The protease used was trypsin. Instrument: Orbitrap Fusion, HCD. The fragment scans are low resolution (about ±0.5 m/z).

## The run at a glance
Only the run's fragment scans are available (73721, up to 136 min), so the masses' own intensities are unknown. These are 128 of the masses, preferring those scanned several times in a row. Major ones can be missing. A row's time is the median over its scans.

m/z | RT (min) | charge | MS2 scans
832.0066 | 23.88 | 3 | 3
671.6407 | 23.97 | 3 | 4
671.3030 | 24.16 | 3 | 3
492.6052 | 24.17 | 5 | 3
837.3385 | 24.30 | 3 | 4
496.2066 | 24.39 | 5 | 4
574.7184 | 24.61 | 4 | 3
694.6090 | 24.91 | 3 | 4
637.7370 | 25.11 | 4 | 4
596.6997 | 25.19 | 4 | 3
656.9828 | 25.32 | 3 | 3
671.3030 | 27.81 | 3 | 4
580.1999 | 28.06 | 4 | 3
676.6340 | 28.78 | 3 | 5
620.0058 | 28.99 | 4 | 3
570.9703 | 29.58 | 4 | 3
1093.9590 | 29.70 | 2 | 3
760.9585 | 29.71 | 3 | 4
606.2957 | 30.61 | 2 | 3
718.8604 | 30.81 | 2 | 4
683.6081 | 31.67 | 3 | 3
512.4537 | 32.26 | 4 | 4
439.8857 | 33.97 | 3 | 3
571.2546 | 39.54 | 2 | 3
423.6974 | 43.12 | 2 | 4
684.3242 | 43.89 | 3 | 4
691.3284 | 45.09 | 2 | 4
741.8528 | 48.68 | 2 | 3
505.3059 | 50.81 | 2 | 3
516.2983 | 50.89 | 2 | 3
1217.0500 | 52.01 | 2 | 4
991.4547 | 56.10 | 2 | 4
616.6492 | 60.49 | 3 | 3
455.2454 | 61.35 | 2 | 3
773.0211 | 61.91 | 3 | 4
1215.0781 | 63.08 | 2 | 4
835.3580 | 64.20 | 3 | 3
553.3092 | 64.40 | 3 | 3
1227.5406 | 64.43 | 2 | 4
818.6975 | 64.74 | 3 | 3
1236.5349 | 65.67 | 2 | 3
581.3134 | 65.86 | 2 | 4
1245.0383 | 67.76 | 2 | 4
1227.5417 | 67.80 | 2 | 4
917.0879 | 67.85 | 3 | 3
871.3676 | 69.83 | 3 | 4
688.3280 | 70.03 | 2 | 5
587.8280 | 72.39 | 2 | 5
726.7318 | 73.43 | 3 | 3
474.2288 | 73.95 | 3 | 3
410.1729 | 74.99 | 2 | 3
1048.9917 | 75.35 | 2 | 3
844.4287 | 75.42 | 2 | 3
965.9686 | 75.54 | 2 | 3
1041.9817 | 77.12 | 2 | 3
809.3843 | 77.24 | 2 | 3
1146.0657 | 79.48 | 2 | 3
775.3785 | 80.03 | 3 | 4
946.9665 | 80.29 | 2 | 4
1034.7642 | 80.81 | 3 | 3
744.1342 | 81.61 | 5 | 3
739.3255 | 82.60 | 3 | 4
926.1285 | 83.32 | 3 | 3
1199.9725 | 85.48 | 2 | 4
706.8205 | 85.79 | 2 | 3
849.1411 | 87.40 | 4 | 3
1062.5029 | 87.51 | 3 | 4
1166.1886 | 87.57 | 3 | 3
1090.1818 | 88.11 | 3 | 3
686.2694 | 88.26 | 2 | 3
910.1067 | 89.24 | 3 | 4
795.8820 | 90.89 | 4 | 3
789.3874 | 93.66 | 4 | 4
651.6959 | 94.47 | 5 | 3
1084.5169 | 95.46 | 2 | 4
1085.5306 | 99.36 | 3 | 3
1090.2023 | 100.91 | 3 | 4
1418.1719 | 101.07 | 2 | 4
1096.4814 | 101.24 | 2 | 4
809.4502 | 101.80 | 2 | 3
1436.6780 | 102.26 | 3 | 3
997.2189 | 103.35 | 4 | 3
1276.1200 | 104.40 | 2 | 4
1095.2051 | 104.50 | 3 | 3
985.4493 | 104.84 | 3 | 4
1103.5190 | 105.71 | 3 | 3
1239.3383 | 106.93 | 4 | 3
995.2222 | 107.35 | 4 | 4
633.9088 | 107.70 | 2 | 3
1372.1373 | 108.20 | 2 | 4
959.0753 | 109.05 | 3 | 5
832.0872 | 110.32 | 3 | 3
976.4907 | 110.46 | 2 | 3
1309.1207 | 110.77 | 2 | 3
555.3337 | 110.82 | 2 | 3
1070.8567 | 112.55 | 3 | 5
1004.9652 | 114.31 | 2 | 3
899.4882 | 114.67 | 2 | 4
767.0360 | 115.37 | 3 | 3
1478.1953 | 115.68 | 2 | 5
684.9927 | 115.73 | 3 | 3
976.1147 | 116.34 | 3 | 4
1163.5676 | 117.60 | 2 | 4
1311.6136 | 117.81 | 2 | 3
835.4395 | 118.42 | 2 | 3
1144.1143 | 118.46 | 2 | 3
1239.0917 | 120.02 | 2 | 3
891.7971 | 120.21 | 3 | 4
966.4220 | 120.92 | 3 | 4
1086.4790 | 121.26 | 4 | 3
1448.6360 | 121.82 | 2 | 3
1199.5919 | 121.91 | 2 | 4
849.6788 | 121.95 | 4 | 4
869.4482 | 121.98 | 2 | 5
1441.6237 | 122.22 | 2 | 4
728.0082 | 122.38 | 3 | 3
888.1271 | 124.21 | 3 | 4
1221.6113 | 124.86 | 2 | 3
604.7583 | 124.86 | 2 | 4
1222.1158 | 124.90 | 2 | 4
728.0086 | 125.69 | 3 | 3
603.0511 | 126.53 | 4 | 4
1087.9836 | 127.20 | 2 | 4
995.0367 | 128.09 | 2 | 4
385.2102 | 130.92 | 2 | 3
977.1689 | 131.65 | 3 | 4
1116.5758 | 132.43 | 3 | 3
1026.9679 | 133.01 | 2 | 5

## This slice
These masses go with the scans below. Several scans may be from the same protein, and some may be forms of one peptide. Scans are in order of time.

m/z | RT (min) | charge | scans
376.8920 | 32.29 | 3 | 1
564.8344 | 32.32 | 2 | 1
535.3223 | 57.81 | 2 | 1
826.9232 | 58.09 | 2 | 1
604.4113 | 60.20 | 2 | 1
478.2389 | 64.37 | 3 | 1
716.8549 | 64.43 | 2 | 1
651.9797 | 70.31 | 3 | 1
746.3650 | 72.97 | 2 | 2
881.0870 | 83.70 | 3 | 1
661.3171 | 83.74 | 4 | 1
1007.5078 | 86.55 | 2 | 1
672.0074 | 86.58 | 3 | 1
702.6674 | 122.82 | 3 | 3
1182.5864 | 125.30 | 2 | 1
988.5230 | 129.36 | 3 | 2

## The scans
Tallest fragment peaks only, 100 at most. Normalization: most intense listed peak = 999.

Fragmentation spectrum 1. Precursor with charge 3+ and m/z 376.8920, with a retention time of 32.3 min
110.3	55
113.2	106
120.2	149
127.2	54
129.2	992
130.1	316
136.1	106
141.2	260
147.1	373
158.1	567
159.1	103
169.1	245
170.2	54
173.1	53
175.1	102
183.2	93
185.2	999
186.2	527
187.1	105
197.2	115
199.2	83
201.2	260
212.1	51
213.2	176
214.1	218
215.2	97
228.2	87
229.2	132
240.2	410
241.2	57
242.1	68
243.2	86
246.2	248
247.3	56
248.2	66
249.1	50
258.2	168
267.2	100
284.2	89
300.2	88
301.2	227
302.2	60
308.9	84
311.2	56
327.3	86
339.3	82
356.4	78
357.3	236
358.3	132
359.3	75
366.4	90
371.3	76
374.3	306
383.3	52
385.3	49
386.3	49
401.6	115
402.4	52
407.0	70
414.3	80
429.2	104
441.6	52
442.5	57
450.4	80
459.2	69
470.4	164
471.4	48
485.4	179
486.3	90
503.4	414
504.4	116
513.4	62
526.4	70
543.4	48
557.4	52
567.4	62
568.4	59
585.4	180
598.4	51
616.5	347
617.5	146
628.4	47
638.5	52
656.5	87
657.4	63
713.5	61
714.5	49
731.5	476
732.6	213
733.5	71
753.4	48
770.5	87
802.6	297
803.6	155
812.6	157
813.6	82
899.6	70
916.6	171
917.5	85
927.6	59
Assignments: {"147.1": "y(1)+", "246.2": "y(2)+", "374.3": "y(3)+", "503.4": "y(4)+", "616.5": "y(5)+", "308.9": "y(5)++", "731.5": "y(6)+", "366.4": "y(6)++", "802.6": "y(7)+", "916.6": "y(8)+", "213.2": "b(2)+", "327.3": "b(3)+", "513.4": "b(5)+", "442.5": "b(8)++", "129.2": "y(1)-H2O+", "228.2": "y(2)-H2O+", "713.5": "y(6)-H2O+", "185.2": "a(2)+", "357.3": "y(3)-NH3+ or y(6)-H2O++", "504.4": "y(4)+ M+1", "617.5": "y(5)+ M+1", "732.6": "y(6)+ M+1", "803.6": "y(7)+ M+1", "917.5": "y(8)+ M+1"}
Ranked matches: {"LVNADIEKVK": "98%"}

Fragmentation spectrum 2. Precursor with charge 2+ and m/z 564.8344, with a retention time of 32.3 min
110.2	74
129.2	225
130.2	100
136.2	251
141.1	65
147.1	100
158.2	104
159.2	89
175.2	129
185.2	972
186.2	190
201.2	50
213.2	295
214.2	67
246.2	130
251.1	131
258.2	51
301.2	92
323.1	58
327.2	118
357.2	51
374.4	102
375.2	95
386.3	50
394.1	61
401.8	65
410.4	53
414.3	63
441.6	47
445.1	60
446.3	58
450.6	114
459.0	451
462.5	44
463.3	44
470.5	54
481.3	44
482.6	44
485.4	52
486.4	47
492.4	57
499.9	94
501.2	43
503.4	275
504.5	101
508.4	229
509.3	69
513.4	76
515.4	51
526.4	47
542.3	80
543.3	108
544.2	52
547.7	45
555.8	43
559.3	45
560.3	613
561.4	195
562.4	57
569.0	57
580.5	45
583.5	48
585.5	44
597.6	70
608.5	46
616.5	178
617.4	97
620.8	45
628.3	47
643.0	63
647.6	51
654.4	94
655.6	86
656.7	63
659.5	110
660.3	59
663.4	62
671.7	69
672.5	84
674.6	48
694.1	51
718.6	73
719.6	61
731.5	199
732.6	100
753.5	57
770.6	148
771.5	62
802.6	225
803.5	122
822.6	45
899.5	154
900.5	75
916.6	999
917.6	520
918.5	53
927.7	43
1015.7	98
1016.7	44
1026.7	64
The same neutral mass as scan 1, at another charge and at about the same time. Recurring here: scan 1's y(1)+, y(2)+, y(3)+, y(4)+, y(5)+, y(6)+, y(7)+ and y(8)+.
Assignments: {"147.1": "y(1)+", "246.2": "y(2)+", "374.4": "y(3)+", "503.4": "y(4)+", "616.5": "y(5)+", "731.5": "y(6)+", "802.6": "y(7)+", "916.6": "y(8)+", "459.0": "y(8)++", "1015.7": "y(9)+", "508.4": "y(9)++", "213.2": "b(2)+", "327.2": "b(3)+", "513.4": "b(5)+", "129.2": "y(1)-H2O+", "899.5": "y(8)-NH3+", "185.2": "a(2)+", "504.5": "y(4)+ M+1", "732.6": "y(6)+ M+1", "803.5": "y(7)+ M+1", "900.5": "y(8)-NH3+ M+1", "917.6": "y(8)+ M+1", "1016.7": "y(9)+ M+1"}
Ranked matches: {"LVNADIEKVK": "98%"}

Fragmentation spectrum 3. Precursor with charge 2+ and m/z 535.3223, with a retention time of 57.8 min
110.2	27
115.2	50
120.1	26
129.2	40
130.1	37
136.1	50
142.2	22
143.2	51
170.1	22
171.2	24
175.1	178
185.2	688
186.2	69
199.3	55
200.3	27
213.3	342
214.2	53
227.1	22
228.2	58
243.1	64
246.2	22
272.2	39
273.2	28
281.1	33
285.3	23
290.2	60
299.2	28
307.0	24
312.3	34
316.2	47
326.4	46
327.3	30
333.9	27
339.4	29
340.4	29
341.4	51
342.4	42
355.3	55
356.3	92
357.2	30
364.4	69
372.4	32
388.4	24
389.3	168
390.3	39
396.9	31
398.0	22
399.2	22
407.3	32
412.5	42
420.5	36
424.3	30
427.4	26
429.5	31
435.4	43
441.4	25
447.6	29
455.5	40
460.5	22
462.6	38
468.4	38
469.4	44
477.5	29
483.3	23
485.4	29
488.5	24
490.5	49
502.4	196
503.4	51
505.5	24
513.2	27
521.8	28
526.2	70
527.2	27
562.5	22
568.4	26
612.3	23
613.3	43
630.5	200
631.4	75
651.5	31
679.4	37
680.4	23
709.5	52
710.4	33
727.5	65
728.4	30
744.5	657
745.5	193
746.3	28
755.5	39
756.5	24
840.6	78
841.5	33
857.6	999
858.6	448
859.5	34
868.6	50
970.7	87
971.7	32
Assignments: {"175.1": "y(1)+", "290.2": "y(2)+", "389.3": "y(3)+", "502.4": "y(4)+", "630.5": "y(5)+", "744.5": "y(6)+", "857.6": "y(7)+", "970.7": "y(8)+", "213.3": "b(2)+", "568.4": "b(5)+", "272.2": "y(2)-H2O+", "727.5": "y(6)-NH3+", "840.6": "y(7)-NH3+", "185.2": "a(2)+", "390.3": "y(3)+ M+1", "503.4": "y(4)+ M+1", "631.4": "y(5)+ M+1", "728.4": "y(6)-NH3+ M+1", "745.5": "y(6)+ M+1", "841.5": "y(7)-NH3+ M+1", "858.6": "y(7)+ M+1", "971.7": "y(8)+ M+1"}
Ranked matches: {"VIINQIVDR": "99%"}

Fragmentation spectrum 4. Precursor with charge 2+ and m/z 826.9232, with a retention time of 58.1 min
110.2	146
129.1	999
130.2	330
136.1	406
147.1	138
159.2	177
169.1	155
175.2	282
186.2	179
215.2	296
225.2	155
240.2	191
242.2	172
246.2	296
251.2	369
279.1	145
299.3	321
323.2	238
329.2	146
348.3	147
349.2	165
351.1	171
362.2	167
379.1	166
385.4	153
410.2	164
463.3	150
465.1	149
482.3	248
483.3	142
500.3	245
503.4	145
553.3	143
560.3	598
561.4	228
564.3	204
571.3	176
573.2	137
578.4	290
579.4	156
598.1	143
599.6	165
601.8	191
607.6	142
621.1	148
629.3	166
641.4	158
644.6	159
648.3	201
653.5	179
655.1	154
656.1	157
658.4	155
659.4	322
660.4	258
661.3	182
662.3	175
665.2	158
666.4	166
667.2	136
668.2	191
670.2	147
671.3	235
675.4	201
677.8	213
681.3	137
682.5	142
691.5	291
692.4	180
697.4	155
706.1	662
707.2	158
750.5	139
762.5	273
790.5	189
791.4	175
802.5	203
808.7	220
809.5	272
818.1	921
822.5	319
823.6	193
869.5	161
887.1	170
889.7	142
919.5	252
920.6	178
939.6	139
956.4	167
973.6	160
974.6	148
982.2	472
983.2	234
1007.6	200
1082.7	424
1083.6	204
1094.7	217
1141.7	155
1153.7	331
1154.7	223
Assignments: {"147.1": "y(1)+", "362.2": "y(3)+", "578.4": "y(5)+", "691.5": "y(6)+", "790.5": "y(7)+", "919.5": "y(8)+", "1082.7": "y(9)+", "1153.7": "y(10)+", "706.1": "y(12)++", "762.5": "y(13)++", "500.3": "b(4)+", "571.3": "b(5)+", "129.1": "y(1)-H2O+", "560.3": "y(5)-H2O+", "225.2": "b(2)-H2O+", "215.2": "a(2)+", "818.1": "parent-H2O++", "136.1": "imm. Y", "561.4": "y(5)-H2O+ M+1", "920.6": "y(8)+ M+1", "1083.6": "y(9)+ M+1", "1154.7": "y(10)+ M+1"}
Ranked matches: {"EIKEAYEVLTDSQK": "99%"}

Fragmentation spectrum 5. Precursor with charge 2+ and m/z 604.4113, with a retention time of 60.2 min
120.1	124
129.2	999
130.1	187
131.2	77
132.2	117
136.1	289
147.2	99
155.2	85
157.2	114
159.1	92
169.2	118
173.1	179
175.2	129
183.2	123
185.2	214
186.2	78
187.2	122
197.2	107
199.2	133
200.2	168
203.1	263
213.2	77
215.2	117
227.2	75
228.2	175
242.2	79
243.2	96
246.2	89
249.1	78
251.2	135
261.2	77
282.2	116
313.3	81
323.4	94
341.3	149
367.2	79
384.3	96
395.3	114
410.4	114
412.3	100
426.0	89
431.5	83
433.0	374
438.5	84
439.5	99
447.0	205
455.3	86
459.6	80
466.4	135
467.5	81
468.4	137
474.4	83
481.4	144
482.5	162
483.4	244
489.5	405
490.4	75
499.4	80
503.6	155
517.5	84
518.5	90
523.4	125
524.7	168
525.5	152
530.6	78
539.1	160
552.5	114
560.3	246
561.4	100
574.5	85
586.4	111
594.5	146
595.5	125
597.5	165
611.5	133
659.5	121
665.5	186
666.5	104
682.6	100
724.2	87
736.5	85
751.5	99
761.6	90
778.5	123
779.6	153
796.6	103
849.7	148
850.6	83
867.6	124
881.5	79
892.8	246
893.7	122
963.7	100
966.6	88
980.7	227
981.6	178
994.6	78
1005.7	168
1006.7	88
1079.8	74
Assignments: {"132.2": "y(1)+", "203.1": "y(2)+", "597.5": "y(6)+", "796.6": "y(8)+", "867.6": "y(9)+", "980.7": "y(10)+", "1079.8": "y(11)+", "228.2": "b(2)+", "341.3": "b(3)+", "412.3": "b(4)+", "483.4": "b(5)+", "611.5": "b(6)+", "779.6": "b(8)+", "1005.7": "b(10)+", "185.2": "y(2)-H2O+", "963.7": "y(10)-NH3+", "323.4": "b(3)-H2O+", "395.3": "b(4)-NH3+", "466.4": "b(5)-NH3+", "594.5": "b(6)-NH3+", "200.2": "a(2)+", "313.3": "a(3)+", "384.3": "a(4)+", "981.6": "y(10)+ M+1", "1006.7": "b(10)+ M+1"}
Ranked matches: {"KVLAAKPAIIAL": "99%"}

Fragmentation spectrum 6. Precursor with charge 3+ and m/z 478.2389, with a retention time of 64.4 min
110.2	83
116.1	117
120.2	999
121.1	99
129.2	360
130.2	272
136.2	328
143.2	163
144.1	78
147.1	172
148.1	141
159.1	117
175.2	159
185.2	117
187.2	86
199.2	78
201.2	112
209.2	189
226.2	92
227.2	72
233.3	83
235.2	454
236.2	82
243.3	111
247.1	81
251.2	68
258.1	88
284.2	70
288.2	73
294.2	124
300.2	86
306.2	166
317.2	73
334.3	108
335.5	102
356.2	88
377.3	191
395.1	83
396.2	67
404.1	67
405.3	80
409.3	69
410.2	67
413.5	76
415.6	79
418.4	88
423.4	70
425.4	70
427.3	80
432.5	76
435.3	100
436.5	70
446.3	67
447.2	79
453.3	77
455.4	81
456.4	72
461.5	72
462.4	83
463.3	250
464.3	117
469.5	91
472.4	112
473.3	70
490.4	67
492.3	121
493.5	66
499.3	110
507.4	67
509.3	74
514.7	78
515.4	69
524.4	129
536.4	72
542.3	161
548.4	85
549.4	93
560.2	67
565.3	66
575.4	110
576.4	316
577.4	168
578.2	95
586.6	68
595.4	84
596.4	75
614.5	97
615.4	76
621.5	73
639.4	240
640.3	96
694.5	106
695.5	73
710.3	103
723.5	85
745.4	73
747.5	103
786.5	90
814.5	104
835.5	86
Assignments: {"334.3": "y(2)+", "405.3": "y(3)+", "542.3": "y(4)+", "639.4": "y(5)+", "710.3": "y(6)+", "243.3": "b(2)+", "300.2": "b(3)+", "463.3": "b(4)+", "576.4": "b(5)+", "723.5": "b(6)+", "226.2": "b(2)-NH3+", "435.3": "a(4)+", "548.4": "a(5)+", "110.2": "imm. H", "120.2": "imm. F", "136.2": "imm. Y", "159.1": "imm. W", "640.3": "y(5)+ M+1"}
Ranked matches: {"NKGYLFAPHAWE": "99%"}

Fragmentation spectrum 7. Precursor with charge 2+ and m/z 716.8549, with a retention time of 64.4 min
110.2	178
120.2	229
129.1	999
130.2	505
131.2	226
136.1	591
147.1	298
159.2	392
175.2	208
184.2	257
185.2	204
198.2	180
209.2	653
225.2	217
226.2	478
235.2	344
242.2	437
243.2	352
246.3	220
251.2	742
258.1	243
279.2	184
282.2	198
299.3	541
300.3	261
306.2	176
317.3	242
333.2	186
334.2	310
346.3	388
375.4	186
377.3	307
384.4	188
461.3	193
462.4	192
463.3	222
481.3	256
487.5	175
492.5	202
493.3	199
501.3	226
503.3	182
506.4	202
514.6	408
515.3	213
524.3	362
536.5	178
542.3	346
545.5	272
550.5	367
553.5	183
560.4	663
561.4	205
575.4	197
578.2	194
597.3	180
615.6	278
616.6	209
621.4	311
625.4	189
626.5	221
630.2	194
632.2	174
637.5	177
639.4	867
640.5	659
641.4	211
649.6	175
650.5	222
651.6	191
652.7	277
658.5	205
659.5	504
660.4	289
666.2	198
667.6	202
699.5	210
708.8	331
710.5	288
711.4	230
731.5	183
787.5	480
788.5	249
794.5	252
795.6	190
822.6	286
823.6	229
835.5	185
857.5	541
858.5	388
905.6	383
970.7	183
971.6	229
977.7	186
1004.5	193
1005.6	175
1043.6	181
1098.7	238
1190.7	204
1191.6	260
The same neutral mass as scan 6, at another charge and at about the same time. Shared peaks include that scan's b(4)+, y(2)+, y(4)+, y(5)+ and y(6)+.
Assignments: {"334.2": "y(2)+", "542.3": "y(4)+", "639.4": "y(5)+", "710.5": "y(6)+", "857.5": "y(7)+", "970.7": "y(8)+", "1190.7": "y(10)+", "463.3": "b(4)+", "794.5": "b(7)+", "550.5": "b(10)++", "225.2": "b(2)-H2O+", "226.2": "b(2)-NH3+", "282.2": "b(3)-H2O+", "110.2": "imm. H", "120.2": "imm. F", "136.1": "imm. Y", "159.2": "imm. W"}
Ranked matches: {"NKGYLFAPHAWE": "99%"}

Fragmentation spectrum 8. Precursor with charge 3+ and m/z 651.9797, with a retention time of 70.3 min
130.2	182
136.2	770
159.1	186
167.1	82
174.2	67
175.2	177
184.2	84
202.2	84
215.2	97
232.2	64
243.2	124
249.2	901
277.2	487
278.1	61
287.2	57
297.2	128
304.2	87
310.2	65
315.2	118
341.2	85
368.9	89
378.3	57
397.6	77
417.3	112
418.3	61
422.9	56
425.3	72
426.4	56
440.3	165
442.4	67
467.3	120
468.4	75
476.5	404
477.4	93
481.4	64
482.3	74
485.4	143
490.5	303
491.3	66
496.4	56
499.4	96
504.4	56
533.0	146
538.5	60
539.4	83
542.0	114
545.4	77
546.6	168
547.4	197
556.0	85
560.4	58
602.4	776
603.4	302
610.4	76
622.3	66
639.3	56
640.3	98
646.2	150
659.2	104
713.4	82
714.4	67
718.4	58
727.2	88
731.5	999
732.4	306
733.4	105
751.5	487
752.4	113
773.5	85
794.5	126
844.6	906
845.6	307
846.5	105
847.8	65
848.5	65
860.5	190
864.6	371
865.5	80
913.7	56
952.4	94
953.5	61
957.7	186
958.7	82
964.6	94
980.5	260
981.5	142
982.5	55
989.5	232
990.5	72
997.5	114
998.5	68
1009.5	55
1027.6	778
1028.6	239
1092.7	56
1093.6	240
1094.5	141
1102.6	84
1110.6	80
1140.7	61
Assignments: {"175.2": "y(1)+", "304.2": "y(2)+", "417.3": "y(3)+", "545.4": "y(4)+", "602.4": "y(5)+", "731.5": "y(6)+", "844.6": "y(7)+", "422.9": "y(7)++", "957.7": "y(8)+", "727.2": "y(12)++", "913.7": "y(15)++", "639.3": "b(5)+", "997.5": "b(8)+", "499.4": "b(8)++", "1110.6": "b(9)+", "556.0": "b(9)++", "287.2": "y(2)-NH3+", "713.4": "y(6)-H2O+", "243.2": "b(2)-NH3+", "622.3": "b(5)-NH3+", "490.5": "b(8)-H2O++", "1092.7": "b(9)-H2O+", "232.2": "a(2)+", "485.4": "b(4)-NH3+ or y(12)+++", "646.2": "parent-H2O+++", "159.1": "imm. W", "603.4": "y(5)+ M+1", "732.4": "y(6)+ M+1", "845.6": "y(7)+ M+1", "958.7": "y(8)+ M+1", "998.5": "b(8)+ M+1"}
Ranked matches: {"QMNQHN(deam)GWLLEGQIER": "85%", "QMN(deam)QHNGWLLEGQIER": "5%"}
Positional isomers that this scan does not fully resolve.

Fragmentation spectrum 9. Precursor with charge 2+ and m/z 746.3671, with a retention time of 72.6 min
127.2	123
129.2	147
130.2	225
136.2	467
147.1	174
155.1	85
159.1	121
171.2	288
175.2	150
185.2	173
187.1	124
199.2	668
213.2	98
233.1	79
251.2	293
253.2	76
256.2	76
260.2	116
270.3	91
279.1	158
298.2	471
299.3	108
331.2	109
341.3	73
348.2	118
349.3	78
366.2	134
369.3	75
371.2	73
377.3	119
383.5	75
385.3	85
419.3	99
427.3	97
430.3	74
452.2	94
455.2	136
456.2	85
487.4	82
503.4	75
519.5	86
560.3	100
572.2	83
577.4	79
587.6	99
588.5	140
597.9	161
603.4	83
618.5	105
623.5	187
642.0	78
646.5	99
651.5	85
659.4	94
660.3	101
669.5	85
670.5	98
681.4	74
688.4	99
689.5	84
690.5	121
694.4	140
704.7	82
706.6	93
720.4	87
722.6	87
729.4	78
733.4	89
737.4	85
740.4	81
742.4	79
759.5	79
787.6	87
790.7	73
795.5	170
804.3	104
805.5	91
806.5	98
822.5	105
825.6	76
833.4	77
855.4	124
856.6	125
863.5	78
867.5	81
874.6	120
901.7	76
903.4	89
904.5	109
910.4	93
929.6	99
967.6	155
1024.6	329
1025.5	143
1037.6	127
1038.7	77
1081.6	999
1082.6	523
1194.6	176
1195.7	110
Assignments: {"175.2": "y(1)+", "377.3": "y(3)+", "623.5": "y(5)+", "694.4": "y(6)+", "795.5": "y(7)+", "910.4": "y(8)+", "967.6": "y(9)+", "1024.6": "y(10)+", "1081.6": "y(11)+", "1194.6": "y(12)+", "597.9": "y(12)++", "199.2": "b(2)+", "298.2": "b(3)+", "256.2": "y(2)-H2O+", "171.2": "a(2)+", "270.3": "a(3)+", "383.5": "a(4)+", "737.4": "parent-H2O++", "1025.5": "y(10)+ M+1", "1082.6": "y(11)+ M+1", "1195.7": "y(12)+ M+1"}
Ranked matches: {"VVVLGGGDTAMDCVR": "90%"}

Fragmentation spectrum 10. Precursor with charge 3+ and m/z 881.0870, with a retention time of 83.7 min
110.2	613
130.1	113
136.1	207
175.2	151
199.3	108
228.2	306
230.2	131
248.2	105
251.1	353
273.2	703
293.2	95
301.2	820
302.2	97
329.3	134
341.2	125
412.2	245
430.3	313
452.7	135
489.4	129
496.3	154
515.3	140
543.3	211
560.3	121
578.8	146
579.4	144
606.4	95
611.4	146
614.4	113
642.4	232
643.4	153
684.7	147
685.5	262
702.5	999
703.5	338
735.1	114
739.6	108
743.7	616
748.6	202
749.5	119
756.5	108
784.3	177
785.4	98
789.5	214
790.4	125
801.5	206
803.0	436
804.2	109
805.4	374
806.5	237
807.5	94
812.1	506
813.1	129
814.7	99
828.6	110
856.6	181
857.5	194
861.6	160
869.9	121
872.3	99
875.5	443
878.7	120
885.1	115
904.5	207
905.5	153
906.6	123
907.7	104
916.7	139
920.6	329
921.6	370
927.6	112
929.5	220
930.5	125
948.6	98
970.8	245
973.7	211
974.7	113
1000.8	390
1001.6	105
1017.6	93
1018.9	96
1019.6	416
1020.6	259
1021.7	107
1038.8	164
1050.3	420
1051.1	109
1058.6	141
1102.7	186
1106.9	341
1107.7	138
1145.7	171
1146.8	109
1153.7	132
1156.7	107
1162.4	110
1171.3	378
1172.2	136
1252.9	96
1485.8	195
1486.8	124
Assignments: {"175.2": "y(1)+", "702.5": "y(6)+", "801.5": "y(7)+", "929.5": "y(8)+", "1058.6": "y(9)+", "1145.7": "y(10)+", "1485.8": "y(13)+", "743.7": "y(13)++", "812.1": "y(14)++", "861.6": "y(15)++", "1000.8": "y(17)++", "1050.3": "y(18)++", "1106.9": "y(19)++", "1171.3": "y(20)++", "1252.9": "y(21)++", "301.2": "b(2)+", "430.3": "b(3)+", "543.3": "b(4)+", "642.4": "b(5)+", "789.5": "b(6)+", "920.6": "b(7)+", "1019.6": "b(8)+", "1156.7": "b(9)+", "970.8": "b(16)++", "412.2": "b(3)-H2O+", "1038.8": "b(18)-H2O++", "273.2": "a(2)+", "515.3": "a(4)+", "875.5": "parent-H2O+++", "110.2": "imm. H", "136.1": "imm. Y", "703.5": "y(6)+ M+1", "790.4": "b(6)+ M+1", "930.5": "y(8)+ M+1", "1020.6": "b(8)+ M+1", "1146.8": "y(10)+ M+1", "1486.8": "y(13)+ M+1"}
Ranked matches: {"HYEIVFMVHPDQSEQVPGMIER": "99%"}

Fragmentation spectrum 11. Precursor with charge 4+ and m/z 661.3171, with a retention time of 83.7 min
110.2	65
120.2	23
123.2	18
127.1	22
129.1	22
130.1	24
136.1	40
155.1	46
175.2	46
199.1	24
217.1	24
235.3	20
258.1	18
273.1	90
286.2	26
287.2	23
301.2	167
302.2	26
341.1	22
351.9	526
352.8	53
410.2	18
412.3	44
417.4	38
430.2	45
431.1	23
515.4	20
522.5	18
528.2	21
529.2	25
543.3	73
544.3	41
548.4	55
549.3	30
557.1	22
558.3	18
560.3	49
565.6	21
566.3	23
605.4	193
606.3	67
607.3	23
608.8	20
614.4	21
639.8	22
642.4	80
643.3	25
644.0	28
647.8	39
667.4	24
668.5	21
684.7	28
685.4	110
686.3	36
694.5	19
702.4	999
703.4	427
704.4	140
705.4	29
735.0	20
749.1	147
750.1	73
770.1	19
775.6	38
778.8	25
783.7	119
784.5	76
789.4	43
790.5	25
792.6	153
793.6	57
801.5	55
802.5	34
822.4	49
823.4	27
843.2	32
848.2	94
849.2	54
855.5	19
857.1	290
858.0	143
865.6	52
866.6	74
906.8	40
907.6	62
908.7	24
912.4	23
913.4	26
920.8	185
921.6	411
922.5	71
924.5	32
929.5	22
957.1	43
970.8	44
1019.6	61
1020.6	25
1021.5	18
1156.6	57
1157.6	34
Assignments: {"175.2": "y(1)+", "417.4": "y(3)+", "548.4": "y(4)+", "605.4": "y(5)+", "702.4": "y(6)+", "351.9": "y(6)++", "801.5": "y(7)+", "929.5": "y(8)+", "301.2": "b(2)+", "430.2": "b(3)+", "543.3": "b(4)+", "642.4": "b(5)+", "789.4": "b(6)+", "1019.6": "b(8)+", "1156.6": "b(9)+", "749.1": "b(12)++", "792.6": "b(13)++", "857.1": "b(14)++", "920.8": "b(15)++", "286.2": "y(2)-H2O+", "412.3": "b(3)-H2O+", "783.7": "b(13)-H2O++", "848.2": "b(14)-H2O++", "273.1": "a(2)+", "120.2": "imm. F", "136.1": "imm. Y", "606.3": "y(5)+ M+1", "643.3": "b(5)+ M+1", "703.4": "y(6)+ M+1", "790.5": "b(6)+ M+1", "802.5": "y(7)+ M+1", "1020.6": "b(8)+ M+1", "1157.6": "b(9)+ M+1"}
Ranked matches: {"HYEIVFMVHPDQSEQVPGMIER as its M+1 isotope": "55%", "HYEIVFMVHPDQ(deam)SEQVPGMIER": "25%", "HYEIVFMVHPDQSEQ(deam)VPGMIER": "10%"}

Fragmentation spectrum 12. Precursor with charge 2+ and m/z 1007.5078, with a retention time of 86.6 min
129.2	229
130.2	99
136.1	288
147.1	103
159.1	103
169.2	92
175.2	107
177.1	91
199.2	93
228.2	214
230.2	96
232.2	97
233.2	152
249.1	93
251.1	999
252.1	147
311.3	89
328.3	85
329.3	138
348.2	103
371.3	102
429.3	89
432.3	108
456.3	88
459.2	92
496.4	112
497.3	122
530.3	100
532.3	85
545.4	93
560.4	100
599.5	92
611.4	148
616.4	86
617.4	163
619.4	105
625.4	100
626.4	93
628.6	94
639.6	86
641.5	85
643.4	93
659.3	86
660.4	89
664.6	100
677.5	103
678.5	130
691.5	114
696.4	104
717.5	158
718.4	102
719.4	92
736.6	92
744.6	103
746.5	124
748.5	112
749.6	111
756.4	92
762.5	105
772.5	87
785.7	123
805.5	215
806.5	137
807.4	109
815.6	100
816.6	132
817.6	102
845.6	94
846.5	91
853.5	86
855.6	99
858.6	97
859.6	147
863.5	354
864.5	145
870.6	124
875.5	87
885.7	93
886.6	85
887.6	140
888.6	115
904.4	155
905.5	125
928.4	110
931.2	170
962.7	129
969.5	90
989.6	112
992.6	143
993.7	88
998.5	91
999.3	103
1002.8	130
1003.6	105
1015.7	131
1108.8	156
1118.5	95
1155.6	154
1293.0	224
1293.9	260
Assignments: {"147.1": "y(1)+", "532.3": "y(5)+", "619.4": "y(6)+", "863.5": "y(8)+", "432.3": "y(8)++", "992.6": "y(9)+", "1155.6": "y(10)+", "371.3": "b(3)+", "617.4": "b(5)+", "746.5": "b(6)+", "859.6": "b(7)+", "129.2": "y(1)-H2O+", "328.3": "y(3)-H2O+", "329.3": "y(3)-NH3+", "599.5": "b(5)-H2O+", "998.5": "parent-H2O++", "136.1": "imm. Y", "864.5": "y(8)+ M+1", "993.7": "y(9)+ M+1"}
Ranked matches: {"KIEFVEIYEPFSEGQAK": "99%"}

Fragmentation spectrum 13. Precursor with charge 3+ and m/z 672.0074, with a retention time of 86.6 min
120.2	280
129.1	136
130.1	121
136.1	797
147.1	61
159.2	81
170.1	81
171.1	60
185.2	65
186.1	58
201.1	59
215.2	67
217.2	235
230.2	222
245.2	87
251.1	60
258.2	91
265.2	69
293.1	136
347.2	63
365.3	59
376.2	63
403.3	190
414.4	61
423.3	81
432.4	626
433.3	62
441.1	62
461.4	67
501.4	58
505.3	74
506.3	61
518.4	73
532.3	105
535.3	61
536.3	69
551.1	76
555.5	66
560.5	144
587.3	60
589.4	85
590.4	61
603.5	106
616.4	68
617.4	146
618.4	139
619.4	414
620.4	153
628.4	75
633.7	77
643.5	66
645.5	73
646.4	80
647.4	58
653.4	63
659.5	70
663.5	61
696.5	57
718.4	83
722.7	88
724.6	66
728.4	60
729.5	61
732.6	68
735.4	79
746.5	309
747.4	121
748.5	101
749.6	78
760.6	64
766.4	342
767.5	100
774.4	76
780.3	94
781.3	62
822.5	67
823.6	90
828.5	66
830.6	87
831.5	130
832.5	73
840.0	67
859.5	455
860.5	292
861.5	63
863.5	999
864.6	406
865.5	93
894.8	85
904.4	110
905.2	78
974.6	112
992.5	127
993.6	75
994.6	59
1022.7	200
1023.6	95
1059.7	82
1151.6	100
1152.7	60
Same neutral mass as scan 12, at another charge and at about the same time. Shared peaks include scan 12's b(6)+, b(7)+, y(1)+, y(5)+, y(6)+, y(8)+, y(8)++ and y(9)+.
Assignments: {"147.1": "y(1)+", "403.3": "y(4)+", "532.3": "y(5)+", "619.4": "y(6)+", "766.4": "y(7)+", "863.5": "y(8)+", "432.4": "y(8)++", "992.5": "y(9)+", "822.5": "y(14)++", "518.4": "b(4)+", "617.4": "b(5)+", "746.5": "b(6)+", "859.5": "b(7)+", "1022.7": "b(8)+", "1151.6": "b(9)+", "129.1": "y(1)-H2O+", "423.3": "y(8)-H2O++", "728.4": "b(6)-H2O+", "729.5": "b(6)-NH3+", "589.4": "a(5)+", "718.4": "a(6)+", "831.5": "a(7)+", "120.2": "imm. F", "136.1": "imm. Y", "620.4": "y(6)+ M+1", "747.4": "b(6)+ M+1", "767.5": "y(7)+ M+1", "860.5": "b(7)+ M+1", "864.6": "y(8)+ M+1", "993.6": "y(9)+ M+1", "1023.6": "b(8)+ M+1", "1152.7": "b(9)+ M+1"}
Ranked matches: {"KIEFVEIYEPFSEGQAK": "99%"}

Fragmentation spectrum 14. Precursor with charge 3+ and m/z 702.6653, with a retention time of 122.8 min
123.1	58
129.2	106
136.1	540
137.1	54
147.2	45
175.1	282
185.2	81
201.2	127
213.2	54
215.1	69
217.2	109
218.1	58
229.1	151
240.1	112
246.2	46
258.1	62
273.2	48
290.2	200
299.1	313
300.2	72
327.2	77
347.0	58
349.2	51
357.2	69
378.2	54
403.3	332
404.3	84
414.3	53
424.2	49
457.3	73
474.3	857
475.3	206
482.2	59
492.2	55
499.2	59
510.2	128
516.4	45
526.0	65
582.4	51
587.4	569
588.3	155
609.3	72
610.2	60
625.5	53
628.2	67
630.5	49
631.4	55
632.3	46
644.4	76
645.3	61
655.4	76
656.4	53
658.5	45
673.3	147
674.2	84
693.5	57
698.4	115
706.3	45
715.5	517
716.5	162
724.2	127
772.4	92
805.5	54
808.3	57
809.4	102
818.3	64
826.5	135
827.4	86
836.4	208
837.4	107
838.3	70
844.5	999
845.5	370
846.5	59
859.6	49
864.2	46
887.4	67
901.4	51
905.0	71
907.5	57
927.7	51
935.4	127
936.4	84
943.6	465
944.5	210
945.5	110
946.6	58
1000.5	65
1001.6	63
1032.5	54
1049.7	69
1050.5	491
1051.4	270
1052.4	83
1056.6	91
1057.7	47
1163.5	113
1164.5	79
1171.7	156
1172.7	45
Assignments: {"175.1": "y(1)+", "290.2": "y(2)+", "403.3": "y(3)+", "474.3": "y(4)+", "587.4": "y(5)+", "715.5": "y(6)+", "844.5": "y(7)+", "943.6": "y(8)+", "1056.6": "y(9)+", "1171.7": "y(10)+", "327.2": "b(2)+", "673.3": "b(6)+", "836.4": "b(7)+", "935.4": "b(8)+", "1050.5": "b(9)+", "1163.5": "b(10)+", "582.4": "b(10)++", "457.3": "y(4)-NH3+", "698.4": "y(6)-NH3+", "826.5": "y(7)-H2O+", "818.3": "b(7)-H2O+", "299.1": "a(2)+", "136.1": "imm. Y", "404.3": "y(3)+ M+1", "475.3": "y(4)+ M+1", "588.3": "y(5)+ M+1", "674.2": "b(6)+ M+1", "716.5": "y(6)+ M+1", "837.4": "b(7)+ M+1", "845.5": "y(7)+ M+1", "936.4": "b(8)+ M+1", "944.5": "y(8)+ M+1", "1051.4": "b(9)+ M+1", "1057.7": "y(9)+ M+1", "1164.5": "b(10)+ M+1", "1172.7": "y(10)+ M+1"}
Ranked matches: {"YYGGCEYVDIVEQLAIDR": "90%"}

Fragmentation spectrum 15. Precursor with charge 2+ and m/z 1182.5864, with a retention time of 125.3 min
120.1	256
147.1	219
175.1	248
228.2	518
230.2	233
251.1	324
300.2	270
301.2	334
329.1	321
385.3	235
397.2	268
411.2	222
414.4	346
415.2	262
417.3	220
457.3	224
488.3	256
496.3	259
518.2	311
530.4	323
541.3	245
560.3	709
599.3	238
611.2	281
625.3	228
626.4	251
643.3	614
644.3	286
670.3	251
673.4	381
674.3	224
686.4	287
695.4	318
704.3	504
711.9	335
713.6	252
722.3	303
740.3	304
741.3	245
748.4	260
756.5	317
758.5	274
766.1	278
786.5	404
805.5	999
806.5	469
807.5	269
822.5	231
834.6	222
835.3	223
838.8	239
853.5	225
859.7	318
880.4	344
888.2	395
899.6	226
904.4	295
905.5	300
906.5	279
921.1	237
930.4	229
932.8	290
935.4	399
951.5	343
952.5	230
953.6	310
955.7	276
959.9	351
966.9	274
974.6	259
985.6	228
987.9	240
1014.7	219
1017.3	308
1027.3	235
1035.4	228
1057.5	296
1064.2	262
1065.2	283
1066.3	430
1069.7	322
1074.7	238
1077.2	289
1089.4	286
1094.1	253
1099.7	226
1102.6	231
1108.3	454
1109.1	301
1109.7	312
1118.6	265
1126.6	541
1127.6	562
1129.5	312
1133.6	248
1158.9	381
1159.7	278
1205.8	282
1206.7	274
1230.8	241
Assignments: {"147.1": "y(1)+", "397.2": "y(3)+", "560.3": "y(4)+", "673.4": "y(5)+", "786.5": "y(6)+", "899.6": "y(7)+", "1014.7": "y(8)+", "1129.5": "y(9)+", "1230.8": "y(10)+", "1074.7": "y(19)++", "722.3": "b(7)+", "835.3": "b(8)+", "518.2": "b(5)-H2O+", "704.3": "b(7)-H2O+", "120.1": "imm. F"}
Ranked matches: {"ESGFDGELADLTDDILIYHLK": "99%"}

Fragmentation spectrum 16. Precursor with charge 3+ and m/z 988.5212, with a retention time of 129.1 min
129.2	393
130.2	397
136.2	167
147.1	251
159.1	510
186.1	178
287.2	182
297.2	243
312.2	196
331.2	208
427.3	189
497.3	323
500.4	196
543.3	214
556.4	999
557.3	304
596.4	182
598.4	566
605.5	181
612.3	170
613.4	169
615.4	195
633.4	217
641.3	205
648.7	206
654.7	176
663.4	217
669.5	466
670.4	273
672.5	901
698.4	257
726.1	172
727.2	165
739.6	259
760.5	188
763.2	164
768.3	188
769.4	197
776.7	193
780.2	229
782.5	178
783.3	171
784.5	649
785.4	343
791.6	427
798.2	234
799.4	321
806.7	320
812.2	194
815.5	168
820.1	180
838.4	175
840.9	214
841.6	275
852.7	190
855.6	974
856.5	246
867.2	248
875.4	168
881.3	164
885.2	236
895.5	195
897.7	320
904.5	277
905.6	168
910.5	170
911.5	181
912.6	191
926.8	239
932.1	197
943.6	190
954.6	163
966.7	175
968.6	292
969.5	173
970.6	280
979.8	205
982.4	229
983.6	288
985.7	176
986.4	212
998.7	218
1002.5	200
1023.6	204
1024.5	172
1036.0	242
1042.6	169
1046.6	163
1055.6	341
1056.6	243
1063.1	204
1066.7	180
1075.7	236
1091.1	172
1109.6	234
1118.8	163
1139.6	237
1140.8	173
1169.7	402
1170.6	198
Assignments: {"147.1": "y(1)+", "331.2": "y(3)+", "556.4": "y(5)+", "669.5": "y(6)+", "784.5": "y(7)+", "855.6": "y(8)+", "968.6": "y(9)+", "1055.6": "y(10)+", "1169.7": "y(11)+", "287.2": "b(3)+", "497.3": "b(5)+", "598.4": "b(6)+", "895.5": "b(9)+", "605.5": "b(12)++", "698.4": "b(14)++", "791.6": "b(15)++", "840.9": "b(16)++", "897.7": "b(17)++", "129.2": "y(1)-H2O+", "130.2": "y(1)-NH3+", "838.4": "y(8)-NH3+", "954.6": "b(18)++ or y(27)+++", "982.4": "parent-H2O+++", "557.3": "y(5)+ M+1", "785.4": "y(7)+ M+1", "856.5": "y(8)+ M+1", "969.5": "y(9)+ M+1", "1056.6": "y(10)+ M+1", "1170.6": "y(11)+ M+1"}
Ranked matches: {"TGKPITPEAENAADWVLNSLADLPQAIK as its M+1 isotope": "75%", "TGKPITPEAEN(deam)AADWVLNSLADLPQAIK": "10%"}
The 1 Da shift has two readings: isotope or deamidation.

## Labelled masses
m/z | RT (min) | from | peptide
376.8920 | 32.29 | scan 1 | LVNADIEKVK
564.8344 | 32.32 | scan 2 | LVNADIEKVK
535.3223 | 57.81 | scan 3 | VIINQIVDR
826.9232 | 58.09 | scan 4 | EIKEAYEVLTDSQK
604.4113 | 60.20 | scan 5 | KVLAAKPAIIAL
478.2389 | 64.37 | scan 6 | NKGYLFAPHAWE
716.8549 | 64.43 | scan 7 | NKGYLFAPHAWE
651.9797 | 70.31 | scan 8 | QMNQHN(deam)GWLLEGQIER (site uncertain)
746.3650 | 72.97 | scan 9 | VVVLGGGDTAMDCVR
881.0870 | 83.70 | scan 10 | HYEIVFMVHPDQSEQVPGMIER
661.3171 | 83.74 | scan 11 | HYEIVFMVHPDQSEQVPGMIER as its M+1 isotope (modification uncertain)
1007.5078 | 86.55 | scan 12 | KIEFVEIYEPFSEGQAK
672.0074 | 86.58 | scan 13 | KIEFVEIYEPFSEGQAK
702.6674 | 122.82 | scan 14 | YYGGCEYVDIVEQLAIDR
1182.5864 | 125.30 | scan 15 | ESGFDGELADLTDDILIYHLK
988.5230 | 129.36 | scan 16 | TGKPITPEAENAADWVLNSLADLPQAIK as its M+1 isotope (uncertain)